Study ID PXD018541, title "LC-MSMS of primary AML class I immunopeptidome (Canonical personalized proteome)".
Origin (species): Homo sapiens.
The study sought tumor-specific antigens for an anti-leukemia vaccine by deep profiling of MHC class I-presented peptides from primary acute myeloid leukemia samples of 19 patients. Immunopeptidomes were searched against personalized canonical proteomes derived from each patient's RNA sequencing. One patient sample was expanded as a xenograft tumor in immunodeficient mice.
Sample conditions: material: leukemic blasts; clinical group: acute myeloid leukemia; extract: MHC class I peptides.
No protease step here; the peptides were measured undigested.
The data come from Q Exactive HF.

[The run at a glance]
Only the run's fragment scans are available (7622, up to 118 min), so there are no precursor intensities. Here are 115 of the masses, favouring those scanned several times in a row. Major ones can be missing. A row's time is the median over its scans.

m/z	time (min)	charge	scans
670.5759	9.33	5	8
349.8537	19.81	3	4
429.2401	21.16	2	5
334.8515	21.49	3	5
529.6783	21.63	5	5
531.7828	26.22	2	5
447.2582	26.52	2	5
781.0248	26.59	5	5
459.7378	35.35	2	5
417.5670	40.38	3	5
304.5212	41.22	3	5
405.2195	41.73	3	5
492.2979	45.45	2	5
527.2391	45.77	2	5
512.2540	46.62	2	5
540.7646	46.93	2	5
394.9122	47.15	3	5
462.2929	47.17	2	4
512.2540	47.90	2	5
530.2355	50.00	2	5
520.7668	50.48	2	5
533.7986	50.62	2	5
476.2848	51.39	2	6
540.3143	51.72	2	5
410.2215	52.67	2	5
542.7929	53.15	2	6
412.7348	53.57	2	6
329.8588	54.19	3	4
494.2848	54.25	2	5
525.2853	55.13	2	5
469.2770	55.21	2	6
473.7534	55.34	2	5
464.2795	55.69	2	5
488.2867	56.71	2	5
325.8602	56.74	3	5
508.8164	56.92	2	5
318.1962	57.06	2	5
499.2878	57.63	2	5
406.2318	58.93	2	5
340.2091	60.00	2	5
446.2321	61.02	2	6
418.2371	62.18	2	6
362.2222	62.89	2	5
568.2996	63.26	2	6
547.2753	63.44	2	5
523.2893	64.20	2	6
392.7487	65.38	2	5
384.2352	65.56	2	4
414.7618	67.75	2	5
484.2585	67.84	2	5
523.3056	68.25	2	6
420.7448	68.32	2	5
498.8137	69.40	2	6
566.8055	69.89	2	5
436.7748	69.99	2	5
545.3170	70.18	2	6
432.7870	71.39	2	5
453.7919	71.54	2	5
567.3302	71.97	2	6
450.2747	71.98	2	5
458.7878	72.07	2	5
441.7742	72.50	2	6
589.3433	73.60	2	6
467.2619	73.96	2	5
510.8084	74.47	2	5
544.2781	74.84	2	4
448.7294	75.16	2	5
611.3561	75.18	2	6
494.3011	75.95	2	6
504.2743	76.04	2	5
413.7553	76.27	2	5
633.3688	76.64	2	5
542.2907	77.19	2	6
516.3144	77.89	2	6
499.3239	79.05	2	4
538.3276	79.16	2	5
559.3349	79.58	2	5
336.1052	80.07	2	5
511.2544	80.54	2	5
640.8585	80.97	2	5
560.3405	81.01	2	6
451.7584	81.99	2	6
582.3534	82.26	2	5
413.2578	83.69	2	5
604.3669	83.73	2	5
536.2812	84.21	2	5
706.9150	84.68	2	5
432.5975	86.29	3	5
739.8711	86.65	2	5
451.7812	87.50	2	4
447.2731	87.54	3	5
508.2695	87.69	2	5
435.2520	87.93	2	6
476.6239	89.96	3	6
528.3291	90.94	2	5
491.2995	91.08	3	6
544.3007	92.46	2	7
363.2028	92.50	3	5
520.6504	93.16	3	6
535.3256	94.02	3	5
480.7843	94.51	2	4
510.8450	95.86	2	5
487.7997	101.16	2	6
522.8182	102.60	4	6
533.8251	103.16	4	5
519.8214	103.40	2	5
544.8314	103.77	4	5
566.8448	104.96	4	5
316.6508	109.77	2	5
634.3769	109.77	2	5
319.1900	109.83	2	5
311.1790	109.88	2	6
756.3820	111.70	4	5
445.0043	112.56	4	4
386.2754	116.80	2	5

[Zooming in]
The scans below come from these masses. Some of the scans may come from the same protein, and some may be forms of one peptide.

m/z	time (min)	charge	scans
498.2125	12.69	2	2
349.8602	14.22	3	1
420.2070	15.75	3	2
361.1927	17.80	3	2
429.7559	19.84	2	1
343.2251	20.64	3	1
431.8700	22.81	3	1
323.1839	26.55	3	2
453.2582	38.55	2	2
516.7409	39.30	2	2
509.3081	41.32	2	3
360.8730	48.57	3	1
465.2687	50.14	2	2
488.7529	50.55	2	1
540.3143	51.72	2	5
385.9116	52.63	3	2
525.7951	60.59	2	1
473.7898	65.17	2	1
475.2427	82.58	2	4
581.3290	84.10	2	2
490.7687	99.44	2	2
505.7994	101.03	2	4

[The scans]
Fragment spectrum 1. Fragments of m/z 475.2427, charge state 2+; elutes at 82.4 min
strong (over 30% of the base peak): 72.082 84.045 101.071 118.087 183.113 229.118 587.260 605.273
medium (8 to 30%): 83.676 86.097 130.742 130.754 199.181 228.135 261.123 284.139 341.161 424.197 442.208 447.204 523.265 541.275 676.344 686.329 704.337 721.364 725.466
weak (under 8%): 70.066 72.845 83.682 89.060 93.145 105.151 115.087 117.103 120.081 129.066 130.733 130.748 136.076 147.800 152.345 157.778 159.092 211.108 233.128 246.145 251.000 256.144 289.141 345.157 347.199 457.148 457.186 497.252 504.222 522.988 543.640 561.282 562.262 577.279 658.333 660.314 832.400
Possible identities: {"YPWGTVQV": 0.99}
Protein: Septin-6 (SEPTIN6, Q14141)
Labelled peaks:
72.082	Imm-V
118.087	y1
101.071	Imm-Q
84.045	Imm-Q-NH3
229.118	y2-NH3
587.260	b5-H2O
605.273	b5
228.135	y2-H2O
686.329	b6-H2O
704.337	b6
676.344	a6
284.139	PW internal
442.208	PWGT internal
341.161	PWG internal
541.275	PWGTV internal
261.123	b2
447.204	b3
256.144	PW-CO internal
70.066	Imm-P
233.128	a2
159.092	Imm-W
577.279	a5
832.400	b7
504.222	b4
246.145	y2
136.076	Imm-Y
345.157	WGT internal

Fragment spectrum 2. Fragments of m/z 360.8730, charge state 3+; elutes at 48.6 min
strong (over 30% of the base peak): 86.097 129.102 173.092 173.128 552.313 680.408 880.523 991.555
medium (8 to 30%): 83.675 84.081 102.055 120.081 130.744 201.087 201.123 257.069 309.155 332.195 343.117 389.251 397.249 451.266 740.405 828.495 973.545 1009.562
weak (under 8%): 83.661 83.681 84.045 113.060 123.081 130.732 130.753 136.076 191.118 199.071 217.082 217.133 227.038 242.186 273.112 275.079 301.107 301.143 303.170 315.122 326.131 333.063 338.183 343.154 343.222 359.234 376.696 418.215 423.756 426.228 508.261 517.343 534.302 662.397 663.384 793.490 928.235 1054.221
Possible identities: {"AESLKTLRY": 0.99}
Protein: DNA topoisomerase 2-beta (TOP2B, Q02880)
Labelled peaks:
680.408	y5
552.313	y4
991.555	y8-H2O
880.523	y7
173.092	a2
173.128	SL-CO internal
86.097	Imm-L/I
102.055	Imm-E
451.266	y3
1009.562	y8
84.081	Imm-K-NH3
201.087	b2
332.195	y5-NH3 2+
397.249	y6 2+
201.123	SL internal
84.045	Imm-E-H2O
136.076	Imm-Y
338.183	y2
242.186	LK internal
793.490	y6
534.302	y4-H2O
663.384	y5-NH3
662.397	y5-H2O
217.082	ES internal
199.071	ES-H2O internal

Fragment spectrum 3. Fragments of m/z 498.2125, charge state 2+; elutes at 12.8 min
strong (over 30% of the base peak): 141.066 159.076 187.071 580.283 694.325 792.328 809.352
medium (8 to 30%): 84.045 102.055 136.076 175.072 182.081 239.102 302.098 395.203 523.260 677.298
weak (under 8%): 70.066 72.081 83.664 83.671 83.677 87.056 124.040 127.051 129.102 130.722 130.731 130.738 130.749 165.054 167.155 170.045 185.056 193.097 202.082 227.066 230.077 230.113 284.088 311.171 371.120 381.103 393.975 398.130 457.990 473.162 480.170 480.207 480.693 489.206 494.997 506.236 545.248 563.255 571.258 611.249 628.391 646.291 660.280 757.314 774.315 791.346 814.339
Possible identities: {"GEDNGQRGY": 0.99}
Protein: Alkyldihydroxyacetonephosphate synthase, peroxisomal (AGPS, O00116)
Labelled peaks:
580.283	y5
809.352	y7
159.076	a2
187.071	b2
694.325	y6
792.328	y7-NH3
395.203	y3
523.260	y4
136.076	Imm-Y
102.055	Imm-E
182.081	y1
302.098	b3
239.102	y2
84.045	Imm-E-H2O
677.298	y6-NH3
506.236	y4-NH3
284.088	b3-H2O
230.077	DN internal
87.056	Imm-N
791.346	y7-H2O
814.339	b8
563.255	y5-NH3
398.130	b4-H2O
757.314	b7
202.082	DN-CO internal
473.162	b5
489.206	p-H2O 2+

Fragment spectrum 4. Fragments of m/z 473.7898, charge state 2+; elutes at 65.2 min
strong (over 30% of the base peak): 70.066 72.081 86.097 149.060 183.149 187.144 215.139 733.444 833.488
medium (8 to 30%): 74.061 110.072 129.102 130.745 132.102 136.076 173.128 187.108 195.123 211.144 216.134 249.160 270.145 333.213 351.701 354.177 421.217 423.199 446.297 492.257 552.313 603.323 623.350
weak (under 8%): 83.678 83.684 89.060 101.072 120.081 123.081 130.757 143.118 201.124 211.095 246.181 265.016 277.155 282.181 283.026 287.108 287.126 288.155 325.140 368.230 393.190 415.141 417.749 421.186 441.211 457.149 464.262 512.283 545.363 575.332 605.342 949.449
Possible identities: {"LPIAPSHVI": 0.99}
Protein: RNA-binding protein 33 (RBM33, Q96EV2)
Labelled peaks:
86.097	Imm-L/I
72.081	Imm-V
70.066	Imm-P
183.149	a2
833.488	y8
603.323	PIAPSH internal
211.144	b2
623.350	y6
132.102	y1
552.313	y5
421.217	PSHV internal
110.072	Imm-H
282.181	PIA internal
605.342	y6-H2O
368.230	y3
393.190	APSH internal

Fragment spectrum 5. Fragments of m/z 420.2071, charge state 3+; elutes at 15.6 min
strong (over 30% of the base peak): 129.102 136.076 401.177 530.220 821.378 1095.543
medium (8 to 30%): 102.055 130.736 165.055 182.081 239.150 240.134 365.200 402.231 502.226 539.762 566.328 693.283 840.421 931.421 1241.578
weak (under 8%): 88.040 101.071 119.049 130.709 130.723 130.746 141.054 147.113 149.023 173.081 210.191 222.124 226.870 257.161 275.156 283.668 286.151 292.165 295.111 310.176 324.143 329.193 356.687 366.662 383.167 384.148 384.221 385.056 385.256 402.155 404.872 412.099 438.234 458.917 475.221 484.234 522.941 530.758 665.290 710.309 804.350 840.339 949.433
Possible identities: {"REDEYKQKY": 0.99}
Protein: Protein phosphatase 1 regulatory subunit 12A (PPP1R12A, O14974)
Labelled peaks:
136.076	Imm-Y
530.220	b4
401.177	b3
821.378	b6
182.081	y1
693.283	b5
931.421	b7-H2O
502.226	a4
365.200	y5 2+
566.328	y4
840.421	y6-H2O
102.055	Imm-E
530.758	b8-NH3 2+
949.433	b7
665.290	a5
310.176	y2
283.668	y4 2+
292.165	y2-H2O
475.221	b7 2+
286.151	b2
438.234	y3
257.161	KQ internal
101.071	Imm-Q
385.256	KQK internal
356.687	y5-NH3 2+
88.040	Imm-D
384.148	b3-NH3
383.167	b3-H2O
804.350	b6-NH3
275.156	y4-NH3 2+

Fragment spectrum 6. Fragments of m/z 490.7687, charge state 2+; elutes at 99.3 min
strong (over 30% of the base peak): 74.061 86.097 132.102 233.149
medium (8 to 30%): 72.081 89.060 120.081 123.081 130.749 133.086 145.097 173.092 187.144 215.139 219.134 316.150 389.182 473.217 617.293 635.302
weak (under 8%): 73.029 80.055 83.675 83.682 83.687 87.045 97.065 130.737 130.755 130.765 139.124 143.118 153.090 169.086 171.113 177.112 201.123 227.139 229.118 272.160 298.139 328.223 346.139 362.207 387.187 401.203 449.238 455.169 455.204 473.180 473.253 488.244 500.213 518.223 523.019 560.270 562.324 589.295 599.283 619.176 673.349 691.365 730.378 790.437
Possible identities: {"TAVESFLTI": 0.99}
Protein: Saccharopine dehydrogenase-like oxidoreductase (SCCPDH, Q8NBX0)
Labelled peaks:
86.097	Imm-L/I
132.102	y1
233.149	y2
74.061	a1
173.092	b2
145.097	a2
72.081	Imm-V
215.139	y2-H2O
617.293	b6-H2O
120.081	Imm-F
635.302	b6
316.150	VES internal
229.118	VE internal
272.160	b3
328.223	y3-H2O
201.123	VE-CO internal
562.324	y5-H2O
449.238	SFLT internal
730.378	b7-H2O
298.139	VES-H2O internal
362.207	FLT internal
387.187	AVES internal
691.365	y6-H2O
143.118	AV-CO internal
790.437	y7-H2O
171.113	AV internal
401.203	b4

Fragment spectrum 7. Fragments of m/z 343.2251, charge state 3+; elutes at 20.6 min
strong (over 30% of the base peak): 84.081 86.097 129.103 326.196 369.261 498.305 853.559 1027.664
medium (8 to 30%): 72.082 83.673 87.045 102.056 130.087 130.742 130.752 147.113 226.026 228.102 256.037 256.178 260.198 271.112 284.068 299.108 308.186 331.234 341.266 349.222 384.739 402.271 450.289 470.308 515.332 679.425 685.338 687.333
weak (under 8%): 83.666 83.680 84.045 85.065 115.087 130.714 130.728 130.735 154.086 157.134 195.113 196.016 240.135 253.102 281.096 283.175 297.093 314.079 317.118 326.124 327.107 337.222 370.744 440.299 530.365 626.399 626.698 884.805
Possible identities: {"RVLEKAALK": 0.99}
Protein: Saccharopine dehydrogenase-like oxidoreductase (SCCPDH, Q8NBX0)
Labelled peaks:
129.103	y1-H2O
84.081	Imm-K-NH3
1027.664	p
86.097	Imm-L/I
853.559	y8-H2O
498.305	b4
369.261	b3
130.087	y1-NH3
402.271	y4
147.113	y1
679.425	b6-H2O
470.308	a4
256.178	b2
102.056	Imm-E
349.222	b6 2+
341.266	a3
331.234	y3
384.739	b7 2+
260.198	y2
72.082	Imm-V
626.399	b5
337.222	p-H2O 3+
84.045	Imm-E-H2O
530.365	y5

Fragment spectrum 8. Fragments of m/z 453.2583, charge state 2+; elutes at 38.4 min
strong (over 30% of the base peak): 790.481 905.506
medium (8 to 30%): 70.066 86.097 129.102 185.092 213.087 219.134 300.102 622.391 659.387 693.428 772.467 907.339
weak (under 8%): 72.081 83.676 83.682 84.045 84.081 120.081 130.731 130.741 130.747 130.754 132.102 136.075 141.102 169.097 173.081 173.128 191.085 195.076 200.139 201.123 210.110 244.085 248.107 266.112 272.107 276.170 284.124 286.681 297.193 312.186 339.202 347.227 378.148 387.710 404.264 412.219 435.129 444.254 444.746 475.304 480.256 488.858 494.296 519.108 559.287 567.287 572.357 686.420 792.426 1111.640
Possible identities: {"DPAKFKSI": 0.99}
Protein: Phosphatidylinositol transfer protein alpha isoform (PITPNA, Q00169)
Labelled peaks:
790.481	y7
905.506	p
86.097	Imm-L/I
70.066	Imm-P
185.092	a2
219.134	y2
772.467	y7-H2O
659.387	PAKFKS internal
693.428	y6
622.391	y5
213.087	b2
132.102	y1
276.170	KF internal
120.081	Imm-F
494.296	y4
84.081	Imm-K-NH3
444.254	p-H2O 2+
387.710	b7 2+
284.124	b3
444.746	p-NH3 2+
559.287	b5
266.112	b3-H2O
412.219	b4
201.123	y2-H2O
347.227	y3
169.097	PA internal
195.076	b2-H2O
404.264	KFK internal
141.102	PA-CO internal
200.139	AK internal
475.304	AKFK internal
572.357	PAKFK internal
297.193	PAK internal

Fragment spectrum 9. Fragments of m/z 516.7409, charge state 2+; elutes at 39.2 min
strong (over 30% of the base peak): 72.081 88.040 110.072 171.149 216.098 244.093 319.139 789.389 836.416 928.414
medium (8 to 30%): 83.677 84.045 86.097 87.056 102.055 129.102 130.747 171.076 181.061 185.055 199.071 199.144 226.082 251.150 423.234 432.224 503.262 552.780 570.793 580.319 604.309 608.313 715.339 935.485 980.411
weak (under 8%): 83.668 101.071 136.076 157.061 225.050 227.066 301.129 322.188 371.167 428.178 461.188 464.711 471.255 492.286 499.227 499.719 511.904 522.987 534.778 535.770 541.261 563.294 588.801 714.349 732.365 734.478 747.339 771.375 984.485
Possible identities: {"NEGQTALHY": 0.99}
Protein: Acyl-CoA-binding domain-containing protein 6 (ACBD6, Q9BR61)
Labelled peaks:
319.139	y2
789.389	y7
216.098	a2
244.093	b2
110.072	Imm-H
604.309	y5
87.056	a1
226.082	b2-H2O
432.224	y3
102.055	Imm-E
503.262	y4
86.097	Imm-L/I
251.150	LH internal
715.339	y6-NH3
84.045	Imm-E-H2O
423.234	TALH internal
227.066	b2-NH3
136.076	Imm-Y
771.375	y7-H2O
732.365	y6
301.129	y2-H2O
322.188	ALH internal
101.071	Imm-Q

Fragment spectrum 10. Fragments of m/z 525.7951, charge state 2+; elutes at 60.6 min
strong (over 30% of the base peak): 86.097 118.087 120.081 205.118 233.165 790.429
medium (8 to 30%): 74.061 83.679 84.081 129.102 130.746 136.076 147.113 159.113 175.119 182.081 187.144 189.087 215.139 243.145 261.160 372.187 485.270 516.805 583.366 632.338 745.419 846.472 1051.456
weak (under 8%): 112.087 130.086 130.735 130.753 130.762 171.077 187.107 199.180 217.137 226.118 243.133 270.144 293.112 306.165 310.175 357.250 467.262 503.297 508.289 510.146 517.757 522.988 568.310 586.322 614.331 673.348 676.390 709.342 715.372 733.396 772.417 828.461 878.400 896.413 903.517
Possible identities: {"FLNKEITSV": 0.99}
Protein: Translation initiation factor eIF2B subunit delta (EIF2B4, Q9UI10)
Labelled peaks:
120.081	Imm-F
86.097	Imm-L/I
233.165	a2
205.118	y2
118.087	y1
790.429	y7
745.419	b6
261.160	b2
632.338	b5
485.270	LNKE internal
84.081	Imm-K-NH3
189.087	TS internal
846.472	b7
243.145	b2-H2O
74.061	Imm-T
372.187	NKE internal
215.139	IT internal
187.144	IT-CO internal
614.331	b5-H2O
676.390	y6
903.517	y8
503.297	b4
243.133	EI internal
828.461	b7-H2O
171.077	TS-H2O internal
467.262	b8 2+
772.417	y7-H2O
187.107	y2-H2O
306.165	y3

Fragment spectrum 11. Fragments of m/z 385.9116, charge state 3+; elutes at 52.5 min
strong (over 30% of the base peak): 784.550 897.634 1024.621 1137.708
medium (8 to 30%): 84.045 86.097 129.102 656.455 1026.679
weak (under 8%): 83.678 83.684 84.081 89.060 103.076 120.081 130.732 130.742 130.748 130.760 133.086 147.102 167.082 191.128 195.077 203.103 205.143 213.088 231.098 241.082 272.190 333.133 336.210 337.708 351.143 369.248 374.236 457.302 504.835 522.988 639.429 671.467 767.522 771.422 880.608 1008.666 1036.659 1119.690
Possible identities: {"EELKIRRVL": 0.99}
Protein: Septin-6 (SEPTIN6, Q14141)
Labelled peaks:
1024.621	b8
784.550	y6
897.634	y7
1026.679	y8
86.097	Imm-L/I
656.455	y5
84.045	Imm-E-H2O
767.522	y6-NH3
1008.666	y8-H2O
880.608	y7-NH3
272.190	y4 2+
504.835	y8-H2O 2+
639.429	y5-NH3
241.082	b2-H2O
231.098	a2
84.081	Imm-K-NH3

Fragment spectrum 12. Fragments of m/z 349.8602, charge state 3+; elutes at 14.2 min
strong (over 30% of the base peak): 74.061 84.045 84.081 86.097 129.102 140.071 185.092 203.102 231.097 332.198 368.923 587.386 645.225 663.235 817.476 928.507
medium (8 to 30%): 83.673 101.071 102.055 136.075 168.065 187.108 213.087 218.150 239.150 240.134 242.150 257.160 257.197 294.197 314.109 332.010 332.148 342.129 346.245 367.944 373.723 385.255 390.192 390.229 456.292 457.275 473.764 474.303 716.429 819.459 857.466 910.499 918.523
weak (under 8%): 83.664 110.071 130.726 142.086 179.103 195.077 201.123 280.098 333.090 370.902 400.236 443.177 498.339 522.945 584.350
Possible identities: {"TETEIQKKA": 0.99}
Protein: Guanine nucleotide exchange protein SMCR8 (SMCR8, Q8TEV9)
Labelled peaks:
203.102	a2
74.061	a1
928.507	y8-H2O
817.476	y7
231.097	b2
86.097	Imm-L/I
84.045	Imm-E-H2O
587.386	y5
84.081	Imm-K-NH3
102.055	Imm-E
218.150	y2
457.275	y4-NH3
346.245	y3
213.087	b2-H2O
474.303	y4
456.292	y4-H2O
101.071	Imm-Q
257.197	KK internal
716.429	y6
332.148	b3
242.150	IQ internal
473.764	y8 2+
294.197	y5 2+
385.255	QKK internal
257.160	QK internal
498.339	IQKK internal
443.177	b4-H2O
201.123	y2-NH3
400.236	y7-H2O 2+

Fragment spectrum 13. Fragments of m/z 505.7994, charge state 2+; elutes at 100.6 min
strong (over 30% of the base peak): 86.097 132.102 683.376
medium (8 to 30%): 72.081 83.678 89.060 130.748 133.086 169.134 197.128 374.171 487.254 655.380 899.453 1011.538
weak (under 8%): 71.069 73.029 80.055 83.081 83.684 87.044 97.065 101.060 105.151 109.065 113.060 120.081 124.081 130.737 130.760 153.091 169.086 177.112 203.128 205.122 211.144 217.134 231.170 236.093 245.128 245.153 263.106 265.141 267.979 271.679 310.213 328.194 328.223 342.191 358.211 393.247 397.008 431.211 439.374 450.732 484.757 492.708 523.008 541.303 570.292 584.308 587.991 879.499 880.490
Possible identities: {"LPFEPVPVI": 0.99}
Protein: Leucine--tRNA ligase, cytoplasmic (LARS1, Q9P2J5)
Labelled peaks:
683.376	b6
132.102	y1
86.097	Imm-L/I
487.254	b4
169.134	PV-CO internal
197.128	PV internal
655.380	a6
374.171	PFE internal
72.081	Imm-V
570.292	PFEPV internal
120.081	Imm-F
328.223	y3
584.308	b5
358.211	b3
310.213	y3-H2O
393.247	PVPV internal
879.499	b8
211.144	b2
245.128	PF internal
231.170	y2
217.134	PF-CO internal

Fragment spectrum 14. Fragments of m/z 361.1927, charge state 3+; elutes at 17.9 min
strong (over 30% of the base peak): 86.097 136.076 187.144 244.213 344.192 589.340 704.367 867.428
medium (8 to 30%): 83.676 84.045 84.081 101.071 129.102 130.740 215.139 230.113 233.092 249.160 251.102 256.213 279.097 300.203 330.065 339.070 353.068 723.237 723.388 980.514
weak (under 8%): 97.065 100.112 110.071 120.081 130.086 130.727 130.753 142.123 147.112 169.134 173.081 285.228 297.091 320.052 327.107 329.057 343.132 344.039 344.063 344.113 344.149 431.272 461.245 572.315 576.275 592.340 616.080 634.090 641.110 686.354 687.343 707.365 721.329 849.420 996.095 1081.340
Possible identities: {"TLYDGTRQK": 0.99}
Protein: Coiled-coil domain-containing protein 82 (CCDC82, Q8N4S0)
Labelled peaks:
187.144	a2
136.076	Imm-Y
589.340	y5
704.367	y6
867.428	y7
86.097	Imm-L/I
84.081	Imm-K-NH3
279.097	YD internal
251.102	YD-CO internal
101.071	Imm-Q
84.045	Imm-Q-NH3
129.102	y1-H2O
980.514	y8
215.139	b2
147.112	y1
130.086	y1-NH3
849.420	y7-H2O
687.343	y6-NH3
572.315	y5-NH3
686.354	y6-H2O
431.272	y3

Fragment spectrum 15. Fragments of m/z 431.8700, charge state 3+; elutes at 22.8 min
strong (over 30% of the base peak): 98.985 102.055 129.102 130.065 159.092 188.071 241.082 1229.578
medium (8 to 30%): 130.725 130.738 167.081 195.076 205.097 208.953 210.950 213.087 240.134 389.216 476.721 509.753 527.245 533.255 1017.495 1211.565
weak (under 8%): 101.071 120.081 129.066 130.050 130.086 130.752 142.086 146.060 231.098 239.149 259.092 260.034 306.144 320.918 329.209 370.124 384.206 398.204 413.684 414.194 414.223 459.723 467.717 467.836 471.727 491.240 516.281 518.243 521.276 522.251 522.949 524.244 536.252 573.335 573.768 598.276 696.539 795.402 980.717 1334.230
Possible identities: {"EEEEKQKSTW": 0.99}
Protein: Nucleolar protein 10 (NOL10, Q9BSC4)
Labelled peaks:
159.092	Imm-W
241.082	b2-H2O
102.055	a1
205.097	y1
1017.495	y8-H2O
389.216	y6 2+
259.092	b2
231.098	a2
536.252	b9-H2O 2+
370.124	b3-H2O
306.144	y2
101.071	Imm-Q
521.276	y4

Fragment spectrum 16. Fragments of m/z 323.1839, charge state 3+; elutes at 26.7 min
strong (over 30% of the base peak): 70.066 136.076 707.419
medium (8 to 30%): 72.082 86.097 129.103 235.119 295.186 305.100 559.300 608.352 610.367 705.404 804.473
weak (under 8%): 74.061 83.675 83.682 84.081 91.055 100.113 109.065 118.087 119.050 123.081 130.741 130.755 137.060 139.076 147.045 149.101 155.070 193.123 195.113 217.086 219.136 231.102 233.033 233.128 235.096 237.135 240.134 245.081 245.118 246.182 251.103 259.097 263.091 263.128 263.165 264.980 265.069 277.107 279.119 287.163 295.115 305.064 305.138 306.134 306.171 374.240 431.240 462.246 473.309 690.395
Possible identities: {"YPPHVQKV": 0.99}
Protein: Sentrin-specific protease 6 (SENP6, Q9GZR1)
Labelled peaks:
136.076	Imm-Y
70.066	Imm-P
707.419	y6
804.473	y7
72.082	Imm-V
610.367	y5
559.300	PPHVQ internal
235.119	PH internal
84.081	Imm-K-NH3
690.395	y6-NH3
473.309	y4
246.182	y2
431.240	PPHV internal
118.087	y1
233.128	a2
462.246	PHVQ internal
374.240	y3
237.135	HV internal
195.113	PP internal

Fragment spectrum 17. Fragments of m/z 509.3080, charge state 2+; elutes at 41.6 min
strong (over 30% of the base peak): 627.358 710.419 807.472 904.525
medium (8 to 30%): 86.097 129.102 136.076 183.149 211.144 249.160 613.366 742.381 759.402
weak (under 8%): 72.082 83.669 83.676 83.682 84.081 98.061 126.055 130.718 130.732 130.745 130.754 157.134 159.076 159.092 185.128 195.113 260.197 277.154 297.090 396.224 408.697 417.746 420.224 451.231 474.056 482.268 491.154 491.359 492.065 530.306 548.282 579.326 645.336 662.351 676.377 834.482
Possible identities: {"LPPPPQQKI": 0.99}
Protein: Crooked neck-like protein 1 (CRNKL1, Q9BZJ0)
Labelled peaks:
807.472	y7
904.525	y8
710.419	y6
183.149	a2
211.144	b2
86.097	Imm-L/I
613.366	y5
195.113	PP internal
676.377	PPPQQK internal
645.336	PPPPQQ internal
548.282	PPPQQ internal
84.081	Imm-K-NH3
579.326	PPQQK internal
451.231	PPQQ internal
260.197	y2
482.268	PQQK internal
420.224	PPPQ internal

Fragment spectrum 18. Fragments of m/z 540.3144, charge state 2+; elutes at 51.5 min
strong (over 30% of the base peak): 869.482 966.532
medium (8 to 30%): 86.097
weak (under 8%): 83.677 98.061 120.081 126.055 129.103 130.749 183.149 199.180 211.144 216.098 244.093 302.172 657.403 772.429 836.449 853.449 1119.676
Possible identities: {"IPPDQQRLI": 0.99}
Protein: Ubiquitin-ribosomal protein eS31 fusion protein (RPS27A, P62979) (or a close relative)
Labelled peaks:
966.532	y8
869.482	y7
86.097	Imm-L/I
183.149	a2
211.144	b2
657.403	y5
772.429	y6
216.098	DQ-CO internal
244.093	DQ internal

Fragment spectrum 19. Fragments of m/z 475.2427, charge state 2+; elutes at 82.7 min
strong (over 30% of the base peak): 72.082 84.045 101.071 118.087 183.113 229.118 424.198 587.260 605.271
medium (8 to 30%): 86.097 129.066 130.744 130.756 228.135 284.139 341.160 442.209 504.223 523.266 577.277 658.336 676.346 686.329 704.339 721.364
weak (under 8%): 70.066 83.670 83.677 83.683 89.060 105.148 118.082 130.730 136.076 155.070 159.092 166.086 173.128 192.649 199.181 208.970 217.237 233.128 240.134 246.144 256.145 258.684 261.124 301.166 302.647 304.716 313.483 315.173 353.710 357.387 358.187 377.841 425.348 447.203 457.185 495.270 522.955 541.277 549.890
The same precursor as scan 1 and at about the same time. The peaks in common include scan 1's b2, b3, b4, b5, b6, y1 and y2.
Possible identities: {"YPWGTVQV": 0.99}
Protein: Septin-6 (SEPTIN6, Q14141)
Labelled peaks:
72.082	Imm-V
101.071	Imm-Q
118.087	y1
84.045	Imm-Q-NH3
229.118	y2-NH3
587.260	b5-H2O
605.271	b5
228.135	y2-H2O
686.329	b6-H2O
676.346	a6
704.339	b6
341.160	PWG internal
284.139	PW internal
504.223	b4
577.277	a5
442.209	PWGT internal
256.145	PW-CO internal
159.092	Imm-W
261.124	b2
246.144	y2
70.066	Imm-P
233.128	a2
541.277	PWGTV internal
447.203	b3
136.076	Imm-Y

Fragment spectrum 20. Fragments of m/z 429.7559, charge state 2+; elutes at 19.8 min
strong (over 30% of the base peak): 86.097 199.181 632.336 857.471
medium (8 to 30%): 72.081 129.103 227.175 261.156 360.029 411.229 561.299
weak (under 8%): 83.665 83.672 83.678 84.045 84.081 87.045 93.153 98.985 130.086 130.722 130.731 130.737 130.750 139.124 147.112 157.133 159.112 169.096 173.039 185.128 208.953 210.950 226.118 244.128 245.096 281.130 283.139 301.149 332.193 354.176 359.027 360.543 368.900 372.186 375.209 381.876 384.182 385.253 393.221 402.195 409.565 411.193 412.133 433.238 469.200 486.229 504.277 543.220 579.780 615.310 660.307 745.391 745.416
Possible identities: {"ILAGATANK": 0.99}
Protein: Probable thioesterase PNKD (PNKD, Q8N490)
Labelled peaks:
86.097	Imm-L/I
199.181	a2
632.336	y7
227.175	b2
561.299	y6
129.103	y1-H2O
261.156	y2
332.193	y3
745.416	y8
84.081	Imm-K-NH3
433.238	y4
157.133	LA-CO internal
301.149	AGAT internal
244.128	y2-NH3
147.112	y1
185.128	LA internal
504.277	y5
130.086	y1-NH3
615.310	y7-NH3

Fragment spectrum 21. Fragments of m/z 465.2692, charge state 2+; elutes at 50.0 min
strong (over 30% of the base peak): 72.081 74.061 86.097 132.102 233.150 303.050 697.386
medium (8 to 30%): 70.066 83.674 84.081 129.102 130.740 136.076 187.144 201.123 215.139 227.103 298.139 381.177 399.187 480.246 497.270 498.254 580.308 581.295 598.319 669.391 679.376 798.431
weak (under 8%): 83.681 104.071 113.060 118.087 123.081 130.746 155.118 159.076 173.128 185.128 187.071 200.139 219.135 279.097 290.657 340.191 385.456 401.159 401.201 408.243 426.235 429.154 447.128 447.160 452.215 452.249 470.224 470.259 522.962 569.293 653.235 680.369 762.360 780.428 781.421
Possible identities: {"KAPEATVTL": 0.99}
Protein: Arrestin domain-containing protein 1 (ARRDC1, Q8N5I2)
Labelled peaks:
233.150	y2
132.102	y1
86.097	Imm-L/I
74.061	Imm-T
72.081	Imm-V
697.386	b7
598.319	b6
580.308	b6-H2O
298.139	APE internal
480.246	b5-NH3
498.254	PEATV internal
399.187	PEAT internal
84.081	Imm-K-NH3
669.391	a7
70.066	Imm-P
215.139	y2-H2O
679.376	b7-H2O
798.431	b8
497.270	b5
201.123	TV internal
581.295	b6-NH3
227.103	PE internal
173.128	TV-CO internal
780.428	b8-H2O
290.657	b6-H2O 2+
200.139	b2
401.201	EATV internal
426.235	b4
340.191	b7-H2O 2+

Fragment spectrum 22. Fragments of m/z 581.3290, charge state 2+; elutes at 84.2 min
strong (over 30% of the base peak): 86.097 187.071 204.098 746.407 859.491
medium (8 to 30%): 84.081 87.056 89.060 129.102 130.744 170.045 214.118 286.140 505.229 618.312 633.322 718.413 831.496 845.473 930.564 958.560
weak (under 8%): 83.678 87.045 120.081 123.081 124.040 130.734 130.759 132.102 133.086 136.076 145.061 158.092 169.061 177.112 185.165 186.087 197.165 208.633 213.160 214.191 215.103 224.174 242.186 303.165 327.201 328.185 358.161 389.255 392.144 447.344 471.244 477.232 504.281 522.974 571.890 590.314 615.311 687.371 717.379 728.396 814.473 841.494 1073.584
Possible identities: {"KIFDEILVNA": 0.99}
Protein: DNA topoisomerase 2-beta (TOP2B, Q02880) (or a close relative)
Labelled peaks:
859.491	b7
746.407	b6
86.097	Imm-L/I
204.098	y2
187.071	y2-NH3
958.560	b8
633.322	b5
87.056	Imm-N
831.496	a7
505.229	IFDE internal
84.081	Imm-K-NH3
214.118	VN internal
718.413	a6
930.564	a8
286.140	y3-NH3
186.087	y2-H2O
392.144	FDE internal
504.281	b4
120.081	Imm-F
303.165	y3
213.160	LV internal
728.396	b6-H2O
185.165	LV-CO internal
471.244	DEIL internal
214.191	a2
615.311	b5-H2O
327.201	LVN internal
358.161	DEI internal
224.174	b2-H2O
242.186	b2
389.255	b3

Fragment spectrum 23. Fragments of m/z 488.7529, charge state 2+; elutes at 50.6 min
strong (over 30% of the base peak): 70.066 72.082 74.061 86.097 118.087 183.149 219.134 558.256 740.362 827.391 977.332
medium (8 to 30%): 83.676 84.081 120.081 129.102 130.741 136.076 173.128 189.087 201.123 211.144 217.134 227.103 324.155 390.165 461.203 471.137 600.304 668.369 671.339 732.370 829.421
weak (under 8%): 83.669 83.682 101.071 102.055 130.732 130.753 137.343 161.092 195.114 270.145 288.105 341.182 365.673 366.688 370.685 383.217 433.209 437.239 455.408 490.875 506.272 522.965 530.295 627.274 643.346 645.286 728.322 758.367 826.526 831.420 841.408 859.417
Possible identities: {"LPPEYASTV": 0.99}
Protein: Transcription initiation factor TFIID subunit 7 (TAF7, Q15545)
Labelled peaks:
70.066	Imm-P
118.087	y1
72.082	Imm-V
74.061	Imm-T
219.134	y2
86.097	Imm-L/I
183.149	a2
558.256	PPEYA internal
740.362	b7-H2O
461.203	PEYA internal
211.144	b2
600.304	b5
671.339	b6
324.155	PPE internal
390.165	PEY internal
227.103	PE internal
201.123	y2-H2O
189.087	ST internal
136.076	Imm-Y
859.417	b8
195.114	PP internal
437.239	b4
102.055	Imm-E
758.367	b7
831.420	a8
841.408	b8-H2O
645.286	PPEYAS internal
161.092	ST-CO internal
643.346	a6

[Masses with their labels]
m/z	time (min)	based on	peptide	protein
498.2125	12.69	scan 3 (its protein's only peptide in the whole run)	GEDNGQRGY	AGPS (rests on one peptide)
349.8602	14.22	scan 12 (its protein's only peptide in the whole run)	TETEIQKKA	SMCR8 (rests on one peptide)
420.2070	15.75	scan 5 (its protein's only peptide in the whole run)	REDEYKQKY	PPP1R12A (rests on one peptide)
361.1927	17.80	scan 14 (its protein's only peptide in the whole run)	TLYDGTRQK	CCDC82 (rests on one peptide)
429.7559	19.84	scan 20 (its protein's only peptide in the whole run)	ILAGATANK	PNKD (rests on one peptide)
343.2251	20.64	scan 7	RVLEKAALK	SCCPDH
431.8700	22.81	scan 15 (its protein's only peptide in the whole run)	EEEEKQKSTW	NOL10 (rests on one peptide)
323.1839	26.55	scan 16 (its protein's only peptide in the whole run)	YPPHVQKV	SENP6 (rests on one peptide)
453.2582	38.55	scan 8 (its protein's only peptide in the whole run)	DPAKFKSI	PITPNA (rests on one peptide)
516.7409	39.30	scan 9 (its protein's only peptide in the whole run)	NEGQTALHY	ACBD6 (rests on one peptide)
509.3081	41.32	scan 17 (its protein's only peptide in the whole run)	LPPPPQQKI	CRNKL1 (rests on one peptide)
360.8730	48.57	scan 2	AESLKTLRY	TOP2B
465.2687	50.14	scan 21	KAPEATVTL	ARRDC1
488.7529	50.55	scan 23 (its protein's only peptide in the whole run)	LPPEYASTV	TAF7 (rests on one peptide)
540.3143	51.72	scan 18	IPPDQQRLI	RPS27A (or a close relative)
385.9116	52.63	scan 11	EELKIRRVL	SEPTIN6
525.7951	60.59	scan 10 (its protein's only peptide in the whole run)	FLNKEITSV	EIF2B4 (rests on one peptide)
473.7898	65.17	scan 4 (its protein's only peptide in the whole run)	LPIAPSHVI	RBM33 (rests on one peptide)
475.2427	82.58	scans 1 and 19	YPWGTVQV	SEPTIN6
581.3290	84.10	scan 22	KIFDEILVNA	TOP2B (or a close relative)
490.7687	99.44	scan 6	TAVESFLTI	SCCPDH
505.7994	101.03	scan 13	LPFEPVPVI	LARS1

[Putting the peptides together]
- Scans 1, 11 and 19: 2 peptides of Septin-6 (SEPTIN6, Q14141). These scans cover residues 132-140 and 256-263 of its 434 residues.
- Scans 2 and 22: 2 peptides of DNA topoisomerase 2-beta (TOP2B, Q02880). These scans cover residues 104-113 and 546-554 of its 1626 residues. 1 of the peptides could also come from a close relative.
- Scans 6 and 7: 2 peptides of Saccharopine dehydrogenase-like oxidoreductase (SCCPDH, Q8NBX0). These scans cover residues 54-62 and 175-183 of its 429 residues.